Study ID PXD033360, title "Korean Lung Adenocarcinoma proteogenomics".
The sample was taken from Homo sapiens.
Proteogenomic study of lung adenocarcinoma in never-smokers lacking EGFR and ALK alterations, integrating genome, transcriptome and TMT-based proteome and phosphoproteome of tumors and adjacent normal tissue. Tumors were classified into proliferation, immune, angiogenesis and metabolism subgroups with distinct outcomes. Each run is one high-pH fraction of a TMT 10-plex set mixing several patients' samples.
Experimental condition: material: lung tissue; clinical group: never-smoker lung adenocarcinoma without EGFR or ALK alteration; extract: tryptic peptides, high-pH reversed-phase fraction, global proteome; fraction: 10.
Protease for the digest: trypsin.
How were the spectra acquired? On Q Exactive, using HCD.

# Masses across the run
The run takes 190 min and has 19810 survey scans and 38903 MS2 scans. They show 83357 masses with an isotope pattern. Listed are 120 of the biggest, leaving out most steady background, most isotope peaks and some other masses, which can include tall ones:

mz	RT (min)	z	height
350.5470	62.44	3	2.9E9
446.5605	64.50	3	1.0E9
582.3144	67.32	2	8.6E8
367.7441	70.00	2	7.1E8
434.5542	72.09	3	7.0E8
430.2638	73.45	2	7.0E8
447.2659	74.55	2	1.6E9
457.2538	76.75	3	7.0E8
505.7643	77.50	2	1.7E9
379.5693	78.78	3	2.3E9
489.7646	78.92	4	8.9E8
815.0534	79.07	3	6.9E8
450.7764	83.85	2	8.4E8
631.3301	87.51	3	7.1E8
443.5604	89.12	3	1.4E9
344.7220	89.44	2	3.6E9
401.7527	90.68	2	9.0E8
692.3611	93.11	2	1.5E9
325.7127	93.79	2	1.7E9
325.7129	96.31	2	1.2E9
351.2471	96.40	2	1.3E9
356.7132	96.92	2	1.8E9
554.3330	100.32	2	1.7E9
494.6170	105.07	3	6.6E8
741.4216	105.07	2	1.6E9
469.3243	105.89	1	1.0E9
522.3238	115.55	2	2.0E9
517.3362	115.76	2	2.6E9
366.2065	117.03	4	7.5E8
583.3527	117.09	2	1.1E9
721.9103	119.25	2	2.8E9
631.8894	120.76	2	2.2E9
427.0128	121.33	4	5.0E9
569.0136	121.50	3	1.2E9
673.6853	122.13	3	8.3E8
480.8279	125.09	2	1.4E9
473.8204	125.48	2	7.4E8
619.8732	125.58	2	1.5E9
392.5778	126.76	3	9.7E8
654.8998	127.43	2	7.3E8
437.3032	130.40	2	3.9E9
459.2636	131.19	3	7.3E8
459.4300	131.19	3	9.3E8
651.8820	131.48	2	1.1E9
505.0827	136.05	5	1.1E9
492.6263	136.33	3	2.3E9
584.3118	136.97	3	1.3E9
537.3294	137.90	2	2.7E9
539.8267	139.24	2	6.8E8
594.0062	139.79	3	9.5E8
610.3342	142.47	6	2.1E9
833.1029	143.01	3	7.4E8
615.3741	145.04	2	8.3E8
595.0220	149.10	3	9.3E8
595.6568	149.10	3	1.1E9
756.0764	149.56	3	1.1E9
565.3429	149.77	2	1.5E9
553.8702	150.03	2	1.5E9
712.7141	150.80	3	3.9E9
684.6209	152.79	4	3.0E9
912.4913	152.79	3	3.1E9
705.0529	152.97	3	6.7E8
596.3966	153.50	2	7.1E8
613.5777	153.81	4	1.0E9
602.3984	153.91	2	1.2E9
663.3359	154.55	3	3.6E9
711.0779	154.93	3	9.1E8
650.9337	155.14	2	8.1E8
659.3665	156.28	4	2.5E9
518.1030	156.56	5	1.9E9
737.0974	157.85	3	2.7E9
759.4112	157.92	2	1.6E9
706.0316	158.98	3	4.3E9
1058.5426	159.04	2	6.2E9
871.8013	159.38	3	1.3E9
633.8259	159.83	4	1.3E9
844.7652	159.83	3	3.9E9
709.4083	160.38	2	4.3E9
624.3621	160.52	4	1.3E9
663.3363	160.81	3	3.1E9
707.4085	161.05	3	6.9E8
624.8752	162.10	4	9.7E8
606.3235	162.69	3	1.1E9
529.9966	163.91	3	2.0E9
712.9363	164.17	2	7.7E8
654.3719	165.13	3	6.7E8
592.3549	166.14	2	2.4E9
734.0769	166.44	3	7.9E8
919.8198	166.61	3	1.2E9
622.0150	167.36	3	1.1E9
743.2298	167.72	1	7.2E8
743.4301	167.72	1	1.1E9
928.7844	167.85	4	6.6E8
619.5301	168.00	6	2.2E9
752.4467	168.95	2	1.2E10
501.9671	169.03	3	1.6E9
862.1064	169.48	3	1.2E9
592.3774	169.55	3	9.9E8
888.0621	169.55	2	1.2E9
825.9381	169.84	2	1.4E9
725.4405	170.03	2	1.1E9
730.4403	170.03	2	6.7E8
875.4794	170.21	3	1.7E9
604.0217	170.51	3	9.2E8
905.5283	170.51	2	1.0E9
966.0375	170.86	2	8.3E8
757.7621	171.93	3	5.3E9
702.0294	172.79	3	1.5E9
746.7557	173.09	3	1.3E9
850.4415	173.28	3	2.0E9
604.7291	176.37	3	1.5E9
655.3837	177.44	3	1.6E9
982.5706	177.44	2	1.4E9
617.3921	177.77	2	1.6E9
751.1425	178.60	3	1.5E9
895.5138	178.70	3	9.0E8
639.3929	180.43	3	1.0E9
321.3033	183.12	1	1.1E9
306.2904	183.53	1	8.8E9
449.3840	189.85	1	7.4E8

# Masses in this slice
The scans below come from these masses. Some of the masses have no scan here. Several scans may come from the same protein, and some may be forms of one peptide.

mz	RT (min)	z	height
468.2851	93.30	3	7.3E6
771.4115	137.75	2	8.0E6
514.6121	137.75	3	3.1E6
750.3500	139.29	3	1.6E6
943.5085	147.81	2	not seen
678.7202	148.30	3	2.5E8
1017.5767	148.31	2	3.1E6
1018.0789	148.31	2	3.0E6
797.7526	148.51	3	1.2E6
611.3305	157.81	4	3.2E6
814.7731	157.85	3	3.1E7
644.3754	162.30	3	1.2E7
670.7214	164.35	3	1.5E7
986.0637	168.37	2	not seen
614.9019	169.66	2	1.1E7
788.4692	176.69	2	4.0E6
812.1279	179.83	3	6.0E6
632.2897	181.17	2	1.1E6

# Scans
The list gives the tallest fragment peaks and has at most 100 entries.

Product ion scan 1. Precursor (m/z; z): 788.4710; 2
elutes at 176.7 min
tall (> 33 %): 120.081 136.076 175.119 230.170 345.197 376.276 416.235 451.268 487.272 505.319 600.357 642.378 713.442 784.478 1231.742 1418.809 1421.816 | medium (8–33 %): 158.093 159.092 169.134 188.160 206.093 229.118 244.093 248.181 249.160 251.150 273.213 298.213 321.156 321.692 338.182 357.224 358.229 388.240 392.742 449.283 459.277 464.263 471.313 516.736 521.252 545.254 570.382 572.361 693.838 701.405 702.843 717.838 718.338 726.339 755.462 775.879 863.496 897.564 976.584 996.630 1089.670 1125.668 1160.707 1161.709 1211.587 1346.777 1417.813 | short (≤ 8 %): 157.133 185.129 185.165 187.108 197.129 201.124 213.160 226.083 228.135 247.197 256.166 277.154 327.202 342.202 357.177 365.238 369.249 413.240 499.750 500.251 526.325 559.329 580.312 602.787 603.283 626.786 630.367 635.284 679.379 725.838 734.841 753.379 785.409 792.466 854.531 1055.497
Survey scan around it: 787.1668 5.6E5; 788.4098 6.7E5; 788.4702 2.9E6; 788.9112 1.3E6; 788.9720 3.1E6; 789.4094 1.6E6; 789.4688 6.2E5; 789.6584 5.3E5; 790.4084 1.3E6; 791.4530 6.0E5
Matched peaks: y1+ +R = 175.119, y2+ +Y = 338.182, y3+ +I = 451.268, y4+ +E = 580.312, y5+ +V = 679.379, y6+ +I = 792.466, y7+ +A = 863.496, y8+ +L = 976.584, y9+ +I = 1089.670, y10+ +A = 1160.707, y11+ +A = 1231.742, b1+ +(+229.16)-D = 345.197, b2+ +A = 416.235, b3+ +A = 487.272, b4+ +I = 600.357, b5+ +L = 713.442, b6+ +A = 784.478, b7+ +I = 897.564, b8+ +V = 996.630, b9+ +E = 1125.668, y1-NH3+ = 158.093, y2-NH3+ = 321.156, a2+ = 388.240, a3+ = 459.277, a4+ = 572.361, internal AI-CO = 157.133, internal AI = 185.129, internal IV-CO = 185.165, internal VE-CO = 201.124, internal IV = 213.160, internal VE = 229.118, internal IY-CO = 249.160, internal AAI = 256.166, internal IY = 277.154, internal AIL = 298.213, internal IVE = 342.202, internal AAIL = 369.249, internal AIVE = 413.240, imm(Y) = 136.076, cleaved tag = 230.170, y10+ iso1 = 1161.709
Suggested sequence: (+229.16)-DAAILAIVEIYR 99%

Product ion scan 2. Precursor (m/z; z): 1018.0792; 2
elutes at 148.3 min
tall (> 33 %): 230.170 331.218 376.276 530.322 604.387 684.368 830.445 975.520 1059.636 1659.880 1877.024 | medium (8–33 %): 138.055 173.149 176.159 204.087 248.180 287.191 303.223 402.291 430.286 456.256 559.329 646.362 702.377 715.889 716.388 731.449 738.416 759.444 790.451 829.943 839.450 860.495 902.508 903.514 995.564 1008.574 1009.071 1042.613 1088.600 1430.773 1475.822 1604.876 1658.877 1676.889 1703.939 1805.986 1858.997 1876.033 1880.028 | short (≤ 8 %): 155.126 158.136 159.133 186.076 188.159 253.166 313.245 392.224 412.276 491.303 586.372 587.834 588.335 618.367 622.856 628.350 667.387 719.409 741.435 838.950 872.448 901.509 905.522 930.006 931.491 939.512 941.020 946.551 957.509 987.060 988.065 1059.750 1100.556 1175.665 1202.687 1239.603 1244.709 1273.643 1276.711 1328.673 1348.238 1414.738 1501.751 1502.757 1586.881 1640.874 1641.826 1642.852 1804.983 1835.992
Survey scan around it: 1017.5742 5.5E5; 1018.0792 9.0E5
Matched peaks: y1+ +K(+229.16) = 376.276, y2+ +D = 491.303, y3+ +I = 604.387, y4+ +D = 719.409, y5+ +A = 790.451, y6+ +R = 946.551, y7+ +I = 1059.636, y7++ = 530.322, y8++ +D = 587.834, y11+ +SIT = 1475.822, y11++ = 738.416, y12+ +E = 1604.876, y13+ +V = 1703.939, b1+ +(+229.16)-T = 331.218, b2+ +V = 430.286, b3+ +E = 559.329, b4+ +S = 646.362, b5+ +I = 759.444, b6+ +T = 860.495, b7+ +D = 975.520, b8+ +I = 1088.600, b9+ +R = 1244.709, b9++ = 622.856, b11+ +AD = 1430.773, b11++ = 715.889, b13+ +ID = 1658.877, b13++ = 829.943, y3-H2O+ = 586.372, y7-NH3+ = 1042.613, b2-H2O+ = 412.276, b4-H2O+ = 628.350, b5-H2O+ = 741.435, b7-H2O+ = 957.509, b13-H2O+ = 1640.874, a1+ = 303.223, a2+ = 402.291, a4+ = 618.367, a5+ = 731.449, p-H2O++ = 1008.574, p-NH3++ = 1009.071, internal DIRA = 456.256, cleaved tag = 230.170, y8++ iso1 = 588.335, b11++ iso1 = 716.388, b13++ iso1 = 830.445, b13+ iso1 = 1659.880
Suggested sequence: (+229.16)-TVESITDIRADIDK(+229.16) selected as M+1 99%

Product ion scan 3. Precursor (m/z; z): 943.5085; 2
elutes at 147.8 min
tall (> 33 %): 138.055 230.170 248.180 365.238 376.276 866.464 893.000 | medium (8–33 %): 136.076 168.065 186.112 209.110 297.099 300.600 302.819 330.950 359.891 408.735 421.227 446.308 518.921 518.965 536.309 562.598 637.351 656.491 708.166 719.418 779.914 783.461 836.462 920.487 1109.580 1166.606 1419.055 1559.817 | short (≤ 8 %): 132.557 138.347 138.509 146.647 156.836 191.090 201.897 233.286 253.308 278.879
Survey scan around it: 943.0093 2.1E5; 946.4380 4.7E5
Matched peaks: nothing assigned
Suggested sequence: no peptide assigned

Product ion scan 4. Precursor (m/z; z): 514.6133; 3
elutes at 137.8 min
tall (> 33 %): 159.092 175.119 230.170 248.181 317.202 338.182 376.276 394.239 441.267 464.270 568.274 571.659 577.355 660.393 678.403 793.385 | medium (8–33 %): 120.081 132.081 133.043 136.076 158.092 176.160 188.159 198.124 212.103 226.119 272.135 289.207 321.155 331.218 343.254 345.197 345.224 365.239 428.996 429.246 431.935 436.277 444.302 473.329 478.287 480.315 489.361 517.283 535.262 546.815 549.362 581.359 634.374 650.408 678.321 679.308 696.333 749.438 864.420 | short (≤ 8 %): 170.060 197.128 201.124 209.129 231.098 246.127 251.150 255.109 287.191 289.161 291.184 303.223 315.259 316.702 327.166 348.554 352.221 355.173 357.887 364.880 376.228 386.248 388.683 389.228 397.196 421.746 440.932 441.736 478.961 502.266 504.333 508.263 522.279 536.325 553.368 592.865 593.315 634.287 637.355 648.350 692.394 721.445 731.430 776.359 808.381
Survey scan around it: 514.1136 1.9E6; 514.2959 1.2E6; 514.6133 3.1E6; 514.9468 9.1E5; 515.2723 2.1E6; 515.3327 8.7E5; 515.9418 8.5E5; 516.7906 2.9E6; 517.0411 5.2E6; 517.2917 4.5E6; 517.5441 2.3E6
Matched peaks: y1+ +R = 175.119, y2+ +Y = 338.182, y4+ +TE = 568.274, y5+ +Q = 696.333, y6+ +P = 793.385, y6++ = 397.196, y7+ +A = 864.420, b1+ +(+229.16)-S = 317.202, b2+ +F = 464.270, b3+ +L = 577.355, b4+ +T = 678.403, b5+ +A = 749.438, y1-NH3+ = 158.092, y2-NH3+ = 321.155, y5-H2O+ = 678.321, y5-NH3+ = 679.308, y6-NH3+ = 776.359, y6-NH3++ = 388.683, b4-H2O+ = 660.393, b5-H2O+ = 731.430, a1+ = 289.207, a2+ = 436.277, a3+ = 549.362, a4+ = 650.408, a5+ = 721.445, internal PQ-CO = 198.124, internal PQ = 226.119, internal TE = 231.098, internal PQT = 327.166, imm(F) = 120.081, imm(Y) = 136.076, cleaved tag = 230.170
Suggested sequence: (+229.16)-SFLTAPQTEYR 90%

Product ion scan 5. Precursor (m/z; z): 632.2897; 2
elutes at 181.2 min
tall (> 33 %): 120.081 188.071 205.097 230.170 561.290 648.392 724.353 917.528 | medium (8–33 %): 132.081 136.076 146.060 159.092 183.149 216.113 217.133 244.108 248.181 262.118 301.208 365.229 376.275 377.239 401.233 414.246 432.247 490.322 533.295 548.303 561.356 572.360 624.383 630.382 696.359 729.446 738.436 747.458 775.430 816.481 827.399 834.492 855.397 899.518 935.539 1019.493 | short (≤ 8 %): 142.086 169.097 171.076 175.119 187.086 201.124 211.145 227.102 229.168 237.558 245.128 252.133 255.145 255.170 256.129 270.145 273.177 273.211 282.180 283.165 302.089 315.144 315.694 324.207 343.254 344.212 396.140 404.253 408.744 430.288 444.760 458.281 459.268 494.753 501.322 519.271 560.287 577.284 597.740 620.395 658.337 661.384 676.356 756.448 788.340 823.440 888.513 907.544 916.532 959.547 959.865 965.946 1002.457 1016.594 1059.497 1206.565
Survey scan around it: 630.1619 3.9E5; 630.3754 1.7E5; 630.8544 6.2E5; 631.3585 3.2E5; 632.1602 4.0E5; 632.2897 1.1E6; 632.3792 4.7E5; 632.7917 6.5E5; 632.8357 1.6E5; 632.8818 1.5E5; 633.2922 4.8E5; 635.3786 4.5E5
Matched peaks: y1+ +W = 205.097, y2+ +G = 262.118, b1+ +(+229.16)-A = 301.208, b2+ +M = 432.247, b3+ +E = 561.290, b4+ +Y = 724.353, b5+ +M = 855.397, b6+ +F = 1002.457, y1-H2O+ = 187.086, y2-H2O+ = 244.108, a1+ = 273.211, a2+ = 404.253, a3+ = 533.295, a4+ = 696.359, a5+ = 827.399, imm(F) = 120.081, imm(Y) = 136.076, imm(W) = 159.092, cleaved tag = 230.170
Suggested sequence: (+229.16)-AMEYMFGW 99%

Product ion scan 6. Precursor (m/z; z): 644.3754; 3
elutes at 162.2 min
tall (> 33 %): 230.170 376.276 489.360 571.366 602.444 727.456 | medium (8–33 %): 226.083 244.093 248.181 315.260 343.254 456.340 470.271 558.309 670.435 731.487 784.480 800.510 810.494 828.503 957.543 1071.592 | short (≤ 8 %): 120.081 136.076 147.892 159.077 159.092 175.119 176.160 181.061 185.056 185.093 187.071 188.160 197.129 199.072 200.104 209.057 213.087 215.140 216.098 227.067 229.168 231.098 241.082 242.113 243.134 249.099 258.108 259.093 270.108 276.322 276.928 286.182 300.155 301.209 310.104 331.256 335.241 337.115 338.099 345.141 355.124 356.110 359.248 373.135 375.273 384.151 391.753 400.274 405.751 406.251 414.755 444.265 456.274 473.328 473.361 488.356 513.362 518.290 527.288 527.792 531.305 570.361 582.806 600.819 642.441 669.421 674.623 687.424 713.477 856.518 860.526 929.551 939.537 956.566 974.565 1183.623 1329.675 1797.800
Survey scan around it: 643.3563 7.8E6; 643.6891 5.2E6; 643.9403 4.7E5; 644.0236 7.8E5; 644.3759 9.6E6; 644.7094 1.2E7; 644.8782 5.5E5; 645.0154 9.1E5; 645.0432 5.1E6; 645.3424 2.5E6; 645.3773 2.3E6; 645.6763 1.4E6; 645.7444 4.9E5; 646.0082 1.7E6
Matched peaks: nothing assigned
Suggested sequence: no confident match

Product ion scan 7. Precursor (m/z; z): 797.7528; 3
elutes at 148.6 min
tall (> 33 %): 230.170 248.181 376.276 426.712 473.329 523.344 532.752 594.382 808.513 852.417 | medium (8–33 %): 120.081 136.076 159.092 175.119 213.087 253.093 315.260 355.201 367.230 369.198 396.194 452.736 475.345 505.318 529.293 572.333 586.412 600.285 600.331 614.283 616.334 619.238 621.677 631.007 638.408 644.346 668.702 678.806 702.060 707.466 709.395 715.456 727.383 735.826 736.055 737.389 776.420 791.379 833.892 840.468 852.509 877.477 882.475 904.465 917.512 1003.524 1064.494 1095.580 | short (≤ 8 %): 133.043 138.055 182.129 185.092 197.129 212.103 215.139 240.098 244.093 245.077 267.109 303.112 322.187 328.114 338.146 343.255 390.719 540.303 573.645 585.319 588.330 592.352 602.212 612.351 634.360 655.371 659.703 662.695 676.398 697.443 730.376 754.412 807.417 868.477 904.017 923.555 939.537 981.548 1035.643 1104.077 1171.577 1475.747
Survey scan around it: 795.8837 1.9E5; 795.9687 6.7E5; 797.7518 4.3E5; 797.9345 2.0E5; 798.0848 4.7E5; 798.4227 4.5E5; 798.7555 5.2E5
Matched peaks: y1+ +K(+229.16) = 376.276, y2+ +F = 523.344, y3+ +A = 594.382, y4+ +L = 707.466, y5+ +T = 808.513, y7+ +NI = 1035.643, b3+ +(+229.16)-NQG = 529.293, b4+ +A = 600.331, b5+ +H = 737.389, b5++ = 369.198, b6+ +D = 852.417, b6++ = 426.712, b8+ +PD = 1064.494, b8++ = 532.752, b9++ +Y = 614.283, b10++ +E = 678.806, b11++ +N = 735.826, y9-H2O++ = 655.371, b13-H2O++ = 833.892, a4+ = 572.333, a5+ = 709.395, internal DP-CO = 185.092, internal IT-H2O = 197.129, internal DP = 213.087, internal IT = 215.139, internal EN = 244.093, internal HD = 253.093, internal DPD = 328.114, internal PDYEN = 619.238, imm(F) = 120.081, imm(Y) = 136.076, cleaved tag = 230.170
Suggested sequence: (+229.16)-NQGAHDPDYENITLAFK(+229.16) 99%

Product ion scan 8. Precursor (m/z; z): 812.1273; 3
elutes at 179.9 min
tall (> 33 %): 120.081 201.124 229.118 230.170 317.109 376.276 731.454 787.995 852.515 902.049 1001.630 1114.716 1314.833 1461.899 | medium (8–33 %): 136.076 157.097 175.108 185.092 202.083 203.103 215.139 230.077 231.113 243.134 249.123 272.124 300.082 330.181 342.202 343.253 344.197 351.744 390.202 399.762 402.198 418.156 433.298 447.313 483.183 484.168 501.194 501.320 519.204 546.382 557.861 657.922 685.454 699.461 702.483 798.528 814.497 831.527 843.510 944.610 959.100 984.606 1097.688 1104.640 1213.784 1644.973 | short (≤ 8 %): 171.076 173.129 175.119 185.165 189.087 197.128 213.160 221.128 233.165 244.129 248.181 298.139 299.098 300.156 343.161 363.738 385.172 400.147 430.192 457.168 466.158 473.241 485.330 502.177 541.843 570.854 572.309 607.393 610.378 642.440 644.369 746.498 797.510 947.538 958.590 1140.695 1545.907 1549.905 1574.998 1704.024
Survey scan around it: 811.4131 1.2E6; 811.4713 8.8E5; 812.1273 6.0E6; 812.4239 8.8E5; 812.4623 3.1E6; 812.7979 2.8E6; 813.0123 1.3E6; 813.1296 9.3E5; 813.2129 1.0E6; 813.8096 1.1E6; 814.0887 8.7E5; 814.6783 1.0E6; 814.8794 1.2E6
Matched peaks: y1+ +K(+229.16) = 376.276, y4+ +AVR = 702.483, y4++ = 351.744, y5+ +E = 831.527, y6+ +I = 944.610, y7+ +G = 1001.630, y7++ = 501.320, y8+ +L = 1114.716, y8++ = 557.861, y9+ +V = 1213.784, y9++ = 607.393, y10+ +T = 1314.833, y10++ = 657.922, y11+ +F = 1461.899, y11++ = 731.454, y12+ +I = 1574.998, y12++ = 787.995, y13+ +E = 1704.024, y13++ = 852.515, y14++ +V = 902.049, y15++ +I = 958.590, b2+ +TT = 203.103, b5+ +SND = 519.204, y4-NH3+ = 685.454, y5-NH3+ = 814.497, y7-NH3+ = 984.606, y8-NH3+ = 1097.688, y13-H2O++ = 843.510, b2-H2O+ = 185.092, b3-H2O+ = 272.124, b5-H2O+ = 501.194, b5-NH3+ = 502.177, a2+ = 175.108, internal TS-H2O = 171.076, internal TV-CO = 173.129, internal IV-CO = 185.165, internal TS = 189.087, internal TV = 201.124, internal SN = 202.083, internal IV = 213.160, internal EI-CO = 215.139, internal FT-CO = 221.128, internal DI = 229.118, internal ND = 230.077, internal FT-H2O = 231.113, internal EI = 243.134, internal FT = 249.123, internal SND-H2O = 299.098, internal GIE = 300.156, internal SND = 317.109, internal IVE = 342.202, internal NDI = 343.161, internal EIF = 390.202, internal TSND = 418.156, internal SNDI = 430.192, imm(F) = 120.081, cleaved tag = 230.170
Suggested sequence: TTSNDIVEIFTVLGIEAVRK(+229.16) 99%

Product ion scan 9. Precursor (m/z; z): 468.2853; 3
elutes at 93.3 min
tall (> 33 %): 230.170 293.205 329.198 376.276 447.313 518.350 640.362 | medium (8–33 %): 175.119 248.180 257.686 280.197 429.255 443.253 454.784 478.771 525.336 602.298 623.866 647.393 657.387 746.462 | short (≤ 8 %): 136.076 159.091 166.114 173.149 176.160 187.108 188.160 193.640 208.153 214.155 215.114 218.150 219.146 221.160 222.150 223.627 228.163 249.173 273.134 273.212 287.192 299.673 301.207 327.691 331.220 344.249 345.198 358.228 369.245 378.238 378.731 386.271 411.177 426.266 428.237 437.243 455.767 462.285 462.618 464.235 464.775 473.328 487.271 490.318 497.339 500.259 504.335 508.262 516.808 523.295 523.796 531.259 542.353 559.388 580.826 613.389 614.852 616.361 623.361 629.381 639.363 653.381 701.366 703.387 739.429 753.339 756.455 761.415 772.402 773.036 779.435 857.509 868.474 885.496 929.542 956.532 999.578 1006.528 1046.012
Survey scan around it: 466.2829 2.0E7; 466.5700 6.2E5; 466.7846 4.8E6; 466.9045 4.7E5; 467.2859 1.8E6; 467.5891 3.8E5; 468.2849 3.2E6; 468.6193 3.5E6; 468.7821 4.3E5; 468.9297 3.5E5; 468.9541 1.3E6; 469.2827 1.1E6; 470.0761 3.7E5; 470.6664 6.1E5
Matched peaks: y1+ +K(+229.16) = 376.276, y2+ +A = 447.313, y3+ +A = 518.350, y4+ +E = 647.393, y5+ +V = 746.462, b1+ +(+229.16)-R = 386.271, b1++ = 193.640, b2++ +G = 222.150, b4+ +VD = 657.387, b4++ = 329.198, b5+ +V = 756.455, b5++ = 378.731, b6+ +E = 885.496, b6++ = 443.253, b7+ +A = 956.532, b7++ = 478.771, y4-H2O+ = 629.381, b2-NH3+ = 426.266, b3-NH3+ = 525.336, b4-NH3+ = 640.362, b5-NH3+ = 739.429, b6-NH3+ = 868.474, a6+ = 857.509, p-H2O+++ = 462.285, cleaved tag = 230.170, p-H2O+++ iso1 = 462.618
Suggested sequence: (+229.16)-RGVDVEAAK(+229.16) 99%

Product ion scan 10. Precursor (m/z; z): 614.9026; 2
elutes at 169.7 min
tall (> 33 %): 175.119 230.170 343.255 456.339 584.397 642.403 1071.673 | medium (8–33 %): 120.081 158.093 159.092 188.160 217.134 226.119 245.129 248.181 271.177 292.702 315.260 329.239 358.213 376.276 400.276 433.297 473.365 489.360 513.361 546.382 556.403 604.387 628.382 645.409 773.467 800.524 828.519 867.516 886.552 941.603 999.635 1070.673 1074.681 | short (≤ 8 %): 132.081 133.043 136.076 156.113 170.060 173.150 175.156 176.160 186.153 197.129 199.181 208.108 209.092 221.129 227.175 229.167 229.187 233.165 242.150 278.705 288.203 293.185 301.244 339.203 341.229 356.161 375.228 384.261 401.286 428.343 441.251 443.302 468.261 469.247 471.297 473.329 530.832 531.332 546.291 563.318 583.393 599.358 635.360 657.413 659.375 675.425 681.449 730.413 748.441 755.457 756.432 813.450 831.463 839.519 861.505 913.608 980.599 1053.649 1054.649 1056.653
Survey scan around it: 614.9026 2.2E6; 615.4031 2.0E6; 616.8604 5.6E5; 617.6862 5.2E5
Matched peaks: y1+ +R = 175.119, y2+ +L = 288.203, y3+ +L = 401.286, y5+ +PF = 645.409, y6+ +Q = 773.467, y7+ +L = 886.552, b1+ +(+229.16)-L = 343.255, b2+ +L = 456.339, b3+ +Q = 584.397, b4+ +P = 681.449, b5+ +F = 828.519, b6+ +L = 941.603, y1-NH3+ = 158.093, y2-NH3+ = 271.177, y3-NH3+ = 384.261, y4-NH3+ = 531.332, y5-NH3+ = 628.382, a1+ = 315.260, a2+ = 428.343, a3+ = 556.403, a5+ = 800.524, a6+ = 913.608, internal LL-CO = 199.181, internal PF-CO = 217.134, internal QP = 226.119, internal LL = 227.175, internal LQ = 242.150, internal PF = 245.129, internal LQP = 339.203, internal PFL = 358.213, internal PFLL = 471.297, imm(F) = 120.081, cleaved tag = 230.170
Suggested sequence: (+229.16)-LLQPFLLR 99%

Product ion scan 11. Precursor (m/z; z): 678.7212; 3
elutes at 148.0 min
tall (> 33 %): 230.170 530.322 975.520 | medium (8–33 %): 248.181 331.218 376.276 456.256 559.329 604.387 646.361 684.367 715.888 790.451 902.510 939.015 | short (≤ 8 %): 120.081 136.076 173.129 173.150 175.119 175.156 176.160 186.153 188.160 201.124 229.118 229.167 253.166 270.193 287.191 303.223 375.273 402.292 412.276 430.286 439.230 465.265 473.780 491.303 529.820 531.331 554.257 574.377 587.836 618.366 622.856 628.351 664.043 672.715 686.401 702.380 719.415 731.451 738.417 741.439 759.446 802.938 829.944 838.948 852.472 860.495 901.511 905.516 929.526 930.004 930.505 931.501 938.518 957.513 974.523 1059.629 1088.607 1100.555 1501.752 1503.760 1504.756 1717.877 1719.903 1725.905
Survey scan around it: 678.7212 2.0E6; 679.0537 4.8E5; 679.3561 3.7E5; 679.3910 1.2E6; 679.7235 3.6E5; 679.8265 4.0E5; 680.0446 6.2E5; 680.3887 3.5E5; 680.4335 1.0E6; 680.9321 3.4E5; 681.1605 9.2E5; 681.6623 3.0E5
Matched peaks: y1+ +K(+229.16) = 376.276, y2+ +D = 491.303, y3+ +I = 604.387, y4+ +D = 719.415, y5+ +A = 790.451, y6++ +R = 473.780, y7+ +I = 1059.629, y7++ = 530.322, y8++ +D = 587.836, y11++ +SIT = 738.417, y12++ +E = 802.938, y13++ +V = 852.472, b1+ +(+229.16)-T = 331.218, b2+ +V = 430.286, b3+ +E = 559.329, b4+ +S = 646.361, b5+ +I = 759.446, b6+ +T = 860.495, b7+ +D = 975.520, b8+ +I = 1088.607, b9++ +R = 622.856, b11++ +AD = 715.888, b13++ +ID = 829.944, y6-NH3+ = 929.526, y6-NH3++ = 465.265, b2-H2O+ = 412.276, b4-H2O+ = 628.351, b5-H2O+ = 741.439, b7-H2O+ = 957.513, a1+ = 303.223, a2+ = 402.292, a3+ = 531.331, a4+ = 618.366, a5+ = 731.451, p-H2O+++ = 672.715, internal SI-CO = 173.129, internal SI = 201.124, internal VE = 229.118, internal IR = 270.193, internal DIRA = 456.256, cleaved tag = 230.170
Suggested sequence: (+229.16)-TVESITDIRADIDK(+229.16) 99%

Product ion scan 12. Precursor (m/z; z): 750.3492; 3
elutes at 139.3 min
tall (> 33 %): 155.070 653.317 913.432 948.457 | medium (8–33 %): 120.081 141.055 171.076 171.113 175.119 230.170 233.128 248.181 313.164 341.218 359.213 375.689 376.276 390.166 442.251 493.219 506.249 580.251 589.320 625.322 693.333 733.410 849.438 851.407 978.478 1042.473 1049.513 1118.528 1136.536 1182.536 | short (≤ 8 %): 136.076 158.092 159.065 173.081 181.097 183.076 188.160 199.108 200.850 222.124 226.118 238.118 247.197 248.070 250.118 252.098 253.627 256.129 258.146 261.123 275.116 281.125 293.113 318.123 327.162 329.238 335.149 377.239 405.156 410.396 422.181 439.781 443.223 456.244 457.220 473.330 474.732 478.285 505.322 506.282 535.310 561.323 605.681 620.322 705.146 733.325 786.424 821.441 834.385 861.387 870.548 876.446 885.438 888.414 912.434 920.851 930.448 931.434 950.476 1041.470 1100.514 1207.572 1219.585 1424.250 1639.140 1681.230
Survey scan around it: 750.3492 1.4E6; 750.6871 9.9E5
Matched peaks: y1+ +R = 175.119, y2+ +C(+57.02) = 335.149, y3+ +S = 422.181, y4+ +A = 493.219, y5+ +S = 580.251, y6+ +I = 693.333, y8+ +TG = 851.407, y9+ +P = 948.457, y9++ = 474.732, y10+ +T = 1049.513, y11+ +S = 1136.536, y12+ +A = 1207.572, b1+ +(+229.16)-E = 359.213, b2+ +M(+15.99) = 506.249, b3+ +F = 653.317, b5+ +PY = 913.432, b6+ +E = 1042.473, y1-NH3+ = 158.092, y2-NH3+ = 318.123, y3-NH3+ = 405.156, y7-NH3+ = 733.325, y8-NH3+ = 834.385, y9-H2O+ = 930.448, y9-NH3+ = 931.434, y11-H2O+ = 1118.528, b2-CH4SO+ = 442.251, b3-CH4SO+ = 589.320, b5-CH4SO+ = 849.438, b6-CH4SO+ = 978.478, b8-H2O+ = 1182.536, a3+ = 625.322, a5+ = 885.438, internal GI = 171.113, internal TP-H2O = 181.097, internal TP = 199.108, internal PY-CO = 233.128, internal PTG-H2O = 238.118, internal SC(+57.02) = 248.070, internal PTG = 256.129, internal GIS = 258.146, internal PY = 261.123, internal YE = 293.113, internal PYE = 390.166, internal PTGIS = 456.244, imm(F) = 120.081, imm(Y) = 136.076, cleaved tag = 230.170
Suggested sequence: (+229.16)-EM(+15.99)FPYEASTPTGISASC(+57.02)R 99%

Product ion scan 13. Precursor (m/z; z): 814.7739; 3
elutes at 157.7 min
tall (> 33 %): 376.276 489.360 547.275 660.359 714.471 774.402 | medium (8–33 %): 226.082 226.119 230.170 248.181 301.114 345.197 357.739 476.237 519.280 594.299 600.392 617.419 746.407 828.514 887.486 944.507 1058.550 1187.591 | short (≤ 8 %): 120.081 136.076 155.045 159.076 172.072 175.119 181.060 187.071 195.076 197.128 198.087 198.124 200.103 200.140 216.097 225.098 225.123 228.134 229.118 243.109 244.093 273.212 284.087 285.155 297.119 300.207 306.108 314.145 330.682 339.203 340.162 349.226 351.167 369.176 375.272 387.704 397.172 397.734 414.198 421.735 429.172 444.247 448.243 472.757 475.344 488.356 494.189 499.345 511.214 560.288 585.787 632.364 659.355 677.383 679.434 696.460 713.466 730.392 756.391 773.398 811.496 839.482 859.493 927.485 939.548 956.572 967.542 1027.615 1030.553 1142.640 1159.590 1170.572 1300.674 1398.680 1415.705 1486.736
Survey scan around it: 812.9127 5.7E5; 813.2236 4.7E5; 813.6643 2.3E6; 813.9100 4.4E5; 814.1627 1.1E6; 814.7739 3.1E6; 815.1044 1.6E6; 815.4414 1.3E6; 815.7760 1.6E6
Matched peaks: y1+ +K(+229.16) = 376.276, y2+ +I = 489.360, y3+ +Q = 617.419, y4+ +P = 714.471, y4++ = 357.739, y5+ +N = 828.514, y6+ +Q = 956.572, y7+ +A = 1027.615, y8+ +D = 1142.640, b1+ +(+229.16)-D = 345.197, b2+ +M = 476.237, b3+ +A = 547.275, b4+ +L = 660.359, b5+ +N = 774.402, b6+ +I = 887.486, b7+ +G = 944.507, b8+ +N = 1058.550, b9+ +E = 1187.591, b10+ +I = 1300.674, b11+ +D = 1415.705, b12+ +A = 1486.736, y3-NH3+ = 600.392, y4-H2O+ = 696.460, y4-NH3++ = 349.226, y6-NH3+ = 939.548, b5-H2O+ = 756.391, b7-NH3+ = 927.485, b9-NH3+ = 1170.572, b11-NH3+ = 1398.680, a2+ = 448.243, a3+ = 519.280, a4+ = 632.364, a5+ = 746.407, a6+ = 859.493, a8+ = 1030.553, a9+ = 1159.590, internal DA-CO = 159.076, internal GN = 172.072, internal DA = 187.071, internal PQ-CO = 198.124, internal AQ = 200.103, internal LN-CO = 200.140, internal NE-CO = 216.097, internal NE-H2O = 226.082, internal PQ = 226.119, internal LN = 228.134, internal ID = 229.118, internal QN = 243.109, internal NE = 244.093, internal NIG = 285.155, internal GNE = 301.114, internal AQN = 314.145, internal PQI = 339.203, internal QNP = 340.162, internal IGNE = 414.198, internal DAQN = 429.172, cleaved tag = 230.170
Suggested sequence: (+229.16)-DMALNIGNEIDAQNPQIK(+229.16) 99%

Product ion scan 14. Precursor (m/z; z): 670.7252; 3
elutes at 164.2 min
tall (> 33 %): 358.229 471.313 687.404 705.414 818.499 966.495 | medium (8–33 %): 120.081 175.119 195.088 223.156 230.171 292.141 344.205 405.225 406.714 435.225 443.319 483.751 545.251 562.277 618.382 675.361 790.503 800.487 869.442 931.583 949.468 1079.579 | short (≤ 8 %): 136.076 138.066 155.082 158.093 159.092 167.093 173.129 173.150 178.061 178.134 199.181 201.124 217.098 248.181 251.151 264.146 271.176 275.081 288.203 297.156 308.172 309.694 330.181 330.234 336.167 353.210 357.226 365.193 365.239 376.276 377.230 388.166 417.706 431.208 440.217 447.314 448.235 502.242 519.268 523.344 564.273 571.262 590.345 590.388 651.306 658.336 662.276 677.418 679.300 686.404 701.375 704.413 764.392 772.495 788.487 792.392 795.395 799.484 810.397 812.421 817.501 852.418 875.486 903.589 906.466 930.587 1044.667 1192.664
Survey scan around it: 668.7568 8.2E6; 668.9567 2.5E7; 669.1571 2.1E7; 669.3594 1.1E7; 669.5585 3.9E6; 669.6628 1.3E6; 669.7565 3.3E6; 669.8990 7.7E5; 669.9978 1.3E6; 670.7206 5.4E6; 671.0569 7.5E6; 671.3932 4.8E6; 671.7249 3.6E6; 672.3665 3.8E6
Matched peaks: y1+ +R = 175.119, y2+ +I = 288.203, y3+ +C(+57.02) = 448.235, y4+ +N = 562.277, y5+ +I = 675.361, y6+ +H = 812.421, y6++ = 406.714, y7+ +G = 869.442, y7++ = 435.225, y8+ +P = 966.495, y8++ = 483.751, y9+ +I = 1079.579, y10+ +I = 1192.664, b1+ +(+229.16)-Q = 358.229, b2+ +I = 471.313, b3+ +F = 618.382, b4+ +S = 705.414, b5+ +L = 818.499, b6+ +I = 931.583, b7+ +I = 1044.667, y1-NH3+ = 158.093, y2-NH3+ = 271.176, y3-NH3+ = 431.208, y4-NH3+ = 545.251, y5-NH3+ = 658.336, y6-NH3+ = 795.395, y7-NH3+ = 852.418, y8-NH3+ = 949.468, b4-H2O+ = 687.404, b5-H2O+ = 800.487, a1+ = 330.234, a2+ = 443.319, a3+ = 590.388, a4+ = 677.418, a5+ = 790.503, a6+ = 903.589, internal PG = 155.082, internal GH-CO = 167.093, internal SL-CO = 173.129, internal GH = 195.088, internal SL = 201.124, internal HI-CO = 223.156, internal HI = 251.151, internal NC(+57.02) = 275.081, internal PGH = 292.141, internal GHI = 308.172, internal HIN = 365.193, internal INC(+57.02) = 388.166, internal IPGH = 405.225, internal PGHIN = 519.268, internal PGHINC(+57.02) = 679.300, imm(F) = 120.081, cleaved tag = 230.171
Suggested sequence: (+229.16)-QIFSLIIPGHINC(+57.02)IR 99%

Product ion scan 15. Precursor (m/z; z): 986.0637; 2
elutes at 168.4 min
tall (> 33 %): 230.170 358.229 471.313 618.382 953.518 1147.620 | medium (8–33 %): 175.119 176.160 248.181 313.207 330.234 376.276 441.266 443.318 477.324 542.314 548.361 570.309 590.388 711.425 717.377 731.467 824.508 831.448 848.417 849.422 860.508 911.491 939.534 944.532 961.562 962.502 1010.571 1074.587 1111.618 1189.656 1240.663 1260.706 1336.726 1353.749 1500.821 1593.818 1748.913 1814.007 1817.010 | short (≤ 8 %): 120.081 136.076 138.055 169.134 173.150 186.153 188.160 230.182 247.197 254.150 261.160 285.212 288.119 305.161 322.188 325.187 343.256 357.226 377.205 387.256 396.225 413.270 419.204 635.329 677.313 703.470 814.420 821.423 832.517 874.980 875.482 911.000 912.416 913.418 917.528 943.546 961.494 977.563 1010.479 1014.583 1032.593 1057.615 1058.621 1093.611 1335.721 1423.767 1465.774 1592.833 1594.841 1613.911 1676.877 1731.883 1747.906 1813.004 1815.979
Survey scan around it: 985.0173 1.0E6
Matched peaks: y1+ +K(+229.16) = 376.276, y2+ +T = 477.324, y3+ +A = 548.361, y4+ +Y = 711.425, y5+ +L = 824.508, y6+ +D = 939.534, y7+ +A = 1010.571, y8+ +T = 1111.618, y9+ +E = 1240.663, y10+ +L = 1353.749, y11+ +F = 1500.821, y12+ +L = 1613.911, b1+ +(+229.16)-Q = 358.229, b2+ +L = 471.313, b3+ +F = 618.382, b4+ +L = 731.467, b5+ +E = 860.508, b6+ +T = 961.562, b7+ +A = 1032.593, b8+ +D = 1147.620, b9+ +L = 1260.706, b10+ +Y = 1423.767, y8-H2O+ = 1093.611, y10-NH3+ = 1336.726, b6-H2O+ = 943.546, b6-NH3+ = 944.532, b7-H2O+ = 1014.583, a1+ = 330.234, a2+ = 443.318, a3+ = 590.388, a4+ = 703.470, a5+ = 832.517, internal LF = 261.160, internal TAD = 288.119, imm(F) = 120.081, imm(Y) = 136.076, cleaved tag = 230.170
Suggested sequence: (+229.16)-QLFLETADLYATK(+229.16) 99%

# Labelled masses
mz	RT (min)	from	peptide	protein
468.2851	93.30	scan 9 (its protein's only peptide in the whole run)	(+229.16)-RGVDVEAAK(+229.16)	PPP1R12C (rests on one peptide)
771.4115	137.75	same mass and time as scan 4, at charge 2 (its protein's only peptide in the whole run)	(+229.16)-SFLTAPQTEYR	UGT1A6 (rests on one peptide)
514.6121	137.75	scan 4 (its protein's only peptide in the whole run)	(+229.16)-SFLTAPQTEYR	UGT1A6 (rests on one peptide)
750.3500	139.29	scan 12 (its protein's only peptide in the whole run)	(+229.16)-EM(+15.99)FPYEASTPTGISASC(+57.02)R	TMPO (rests on one peptide)
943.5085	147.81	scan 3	unknown	-
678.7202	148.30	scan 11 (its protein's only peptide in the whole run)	(+229.16)-TVESITDIRADIDK(+229.16)	LAMP1 (rests on one peptide)
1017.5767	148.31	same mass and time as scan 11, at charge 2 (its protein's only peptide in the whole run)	(+229.16)-TVESITDIRADIDK(+229.16)	LAMP1 (rests on one peptide)
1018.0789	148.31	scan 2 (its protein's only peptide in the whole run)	(+229.16)-TVESITDIRADIDK(+229.16) selected as M+1	LAMP1 (rests on one peptide)
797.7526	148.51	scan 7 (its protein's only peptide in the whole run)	(+229.16)-NQGAHDPDYENITLAFK(+229.16)	MCEMP1 (rests on one peptide)
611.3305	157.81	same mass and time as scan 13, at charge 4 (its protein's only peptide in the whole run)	(+229.16)-DMALNIGNEIDAQNPQIK(+229.16)	SNAP23 (rests on one peptide)
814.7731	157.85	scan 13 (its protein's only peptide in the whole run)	(+229.16)-DMALNIGNEIDAQNPQIK(+229.16)	SNAP23 (rests on one peptide)
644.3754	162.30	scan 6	unknown	-
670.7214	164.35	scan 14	(+229.16)-QIFSLIIPGHINC(+57.02)IR	POLR2A
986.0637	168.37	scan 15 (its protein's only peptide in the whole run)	(+229.16)-QLFLETADLYATK(+229.16)	GPR89A (rests on one peptide)
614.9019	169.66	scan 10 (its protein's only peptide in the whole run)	(+229.16)-LLQPFLLR	CHD1L (rests on one peptide)
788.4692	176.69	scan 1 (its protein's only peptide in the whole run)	(+229.16)-DAAILAIVEIYR	CLASP2 (rests on one peptide)
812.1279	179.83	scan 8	TTSNDIVEIFTVLGIEAVRK(+229.16)	POLR2A
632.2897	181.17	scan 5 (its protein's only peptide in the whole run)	(+229.16)-AMEYMFGW	NUP35 (rests on one peptide)

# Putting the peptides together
- Scans 8 and 14: 2 peptides of DNA-directed RNA polymerase II subunit RPB1 (POLR2A, P24928). These scans cover residues 590-604 and 1357-1376 of its 1970 residues.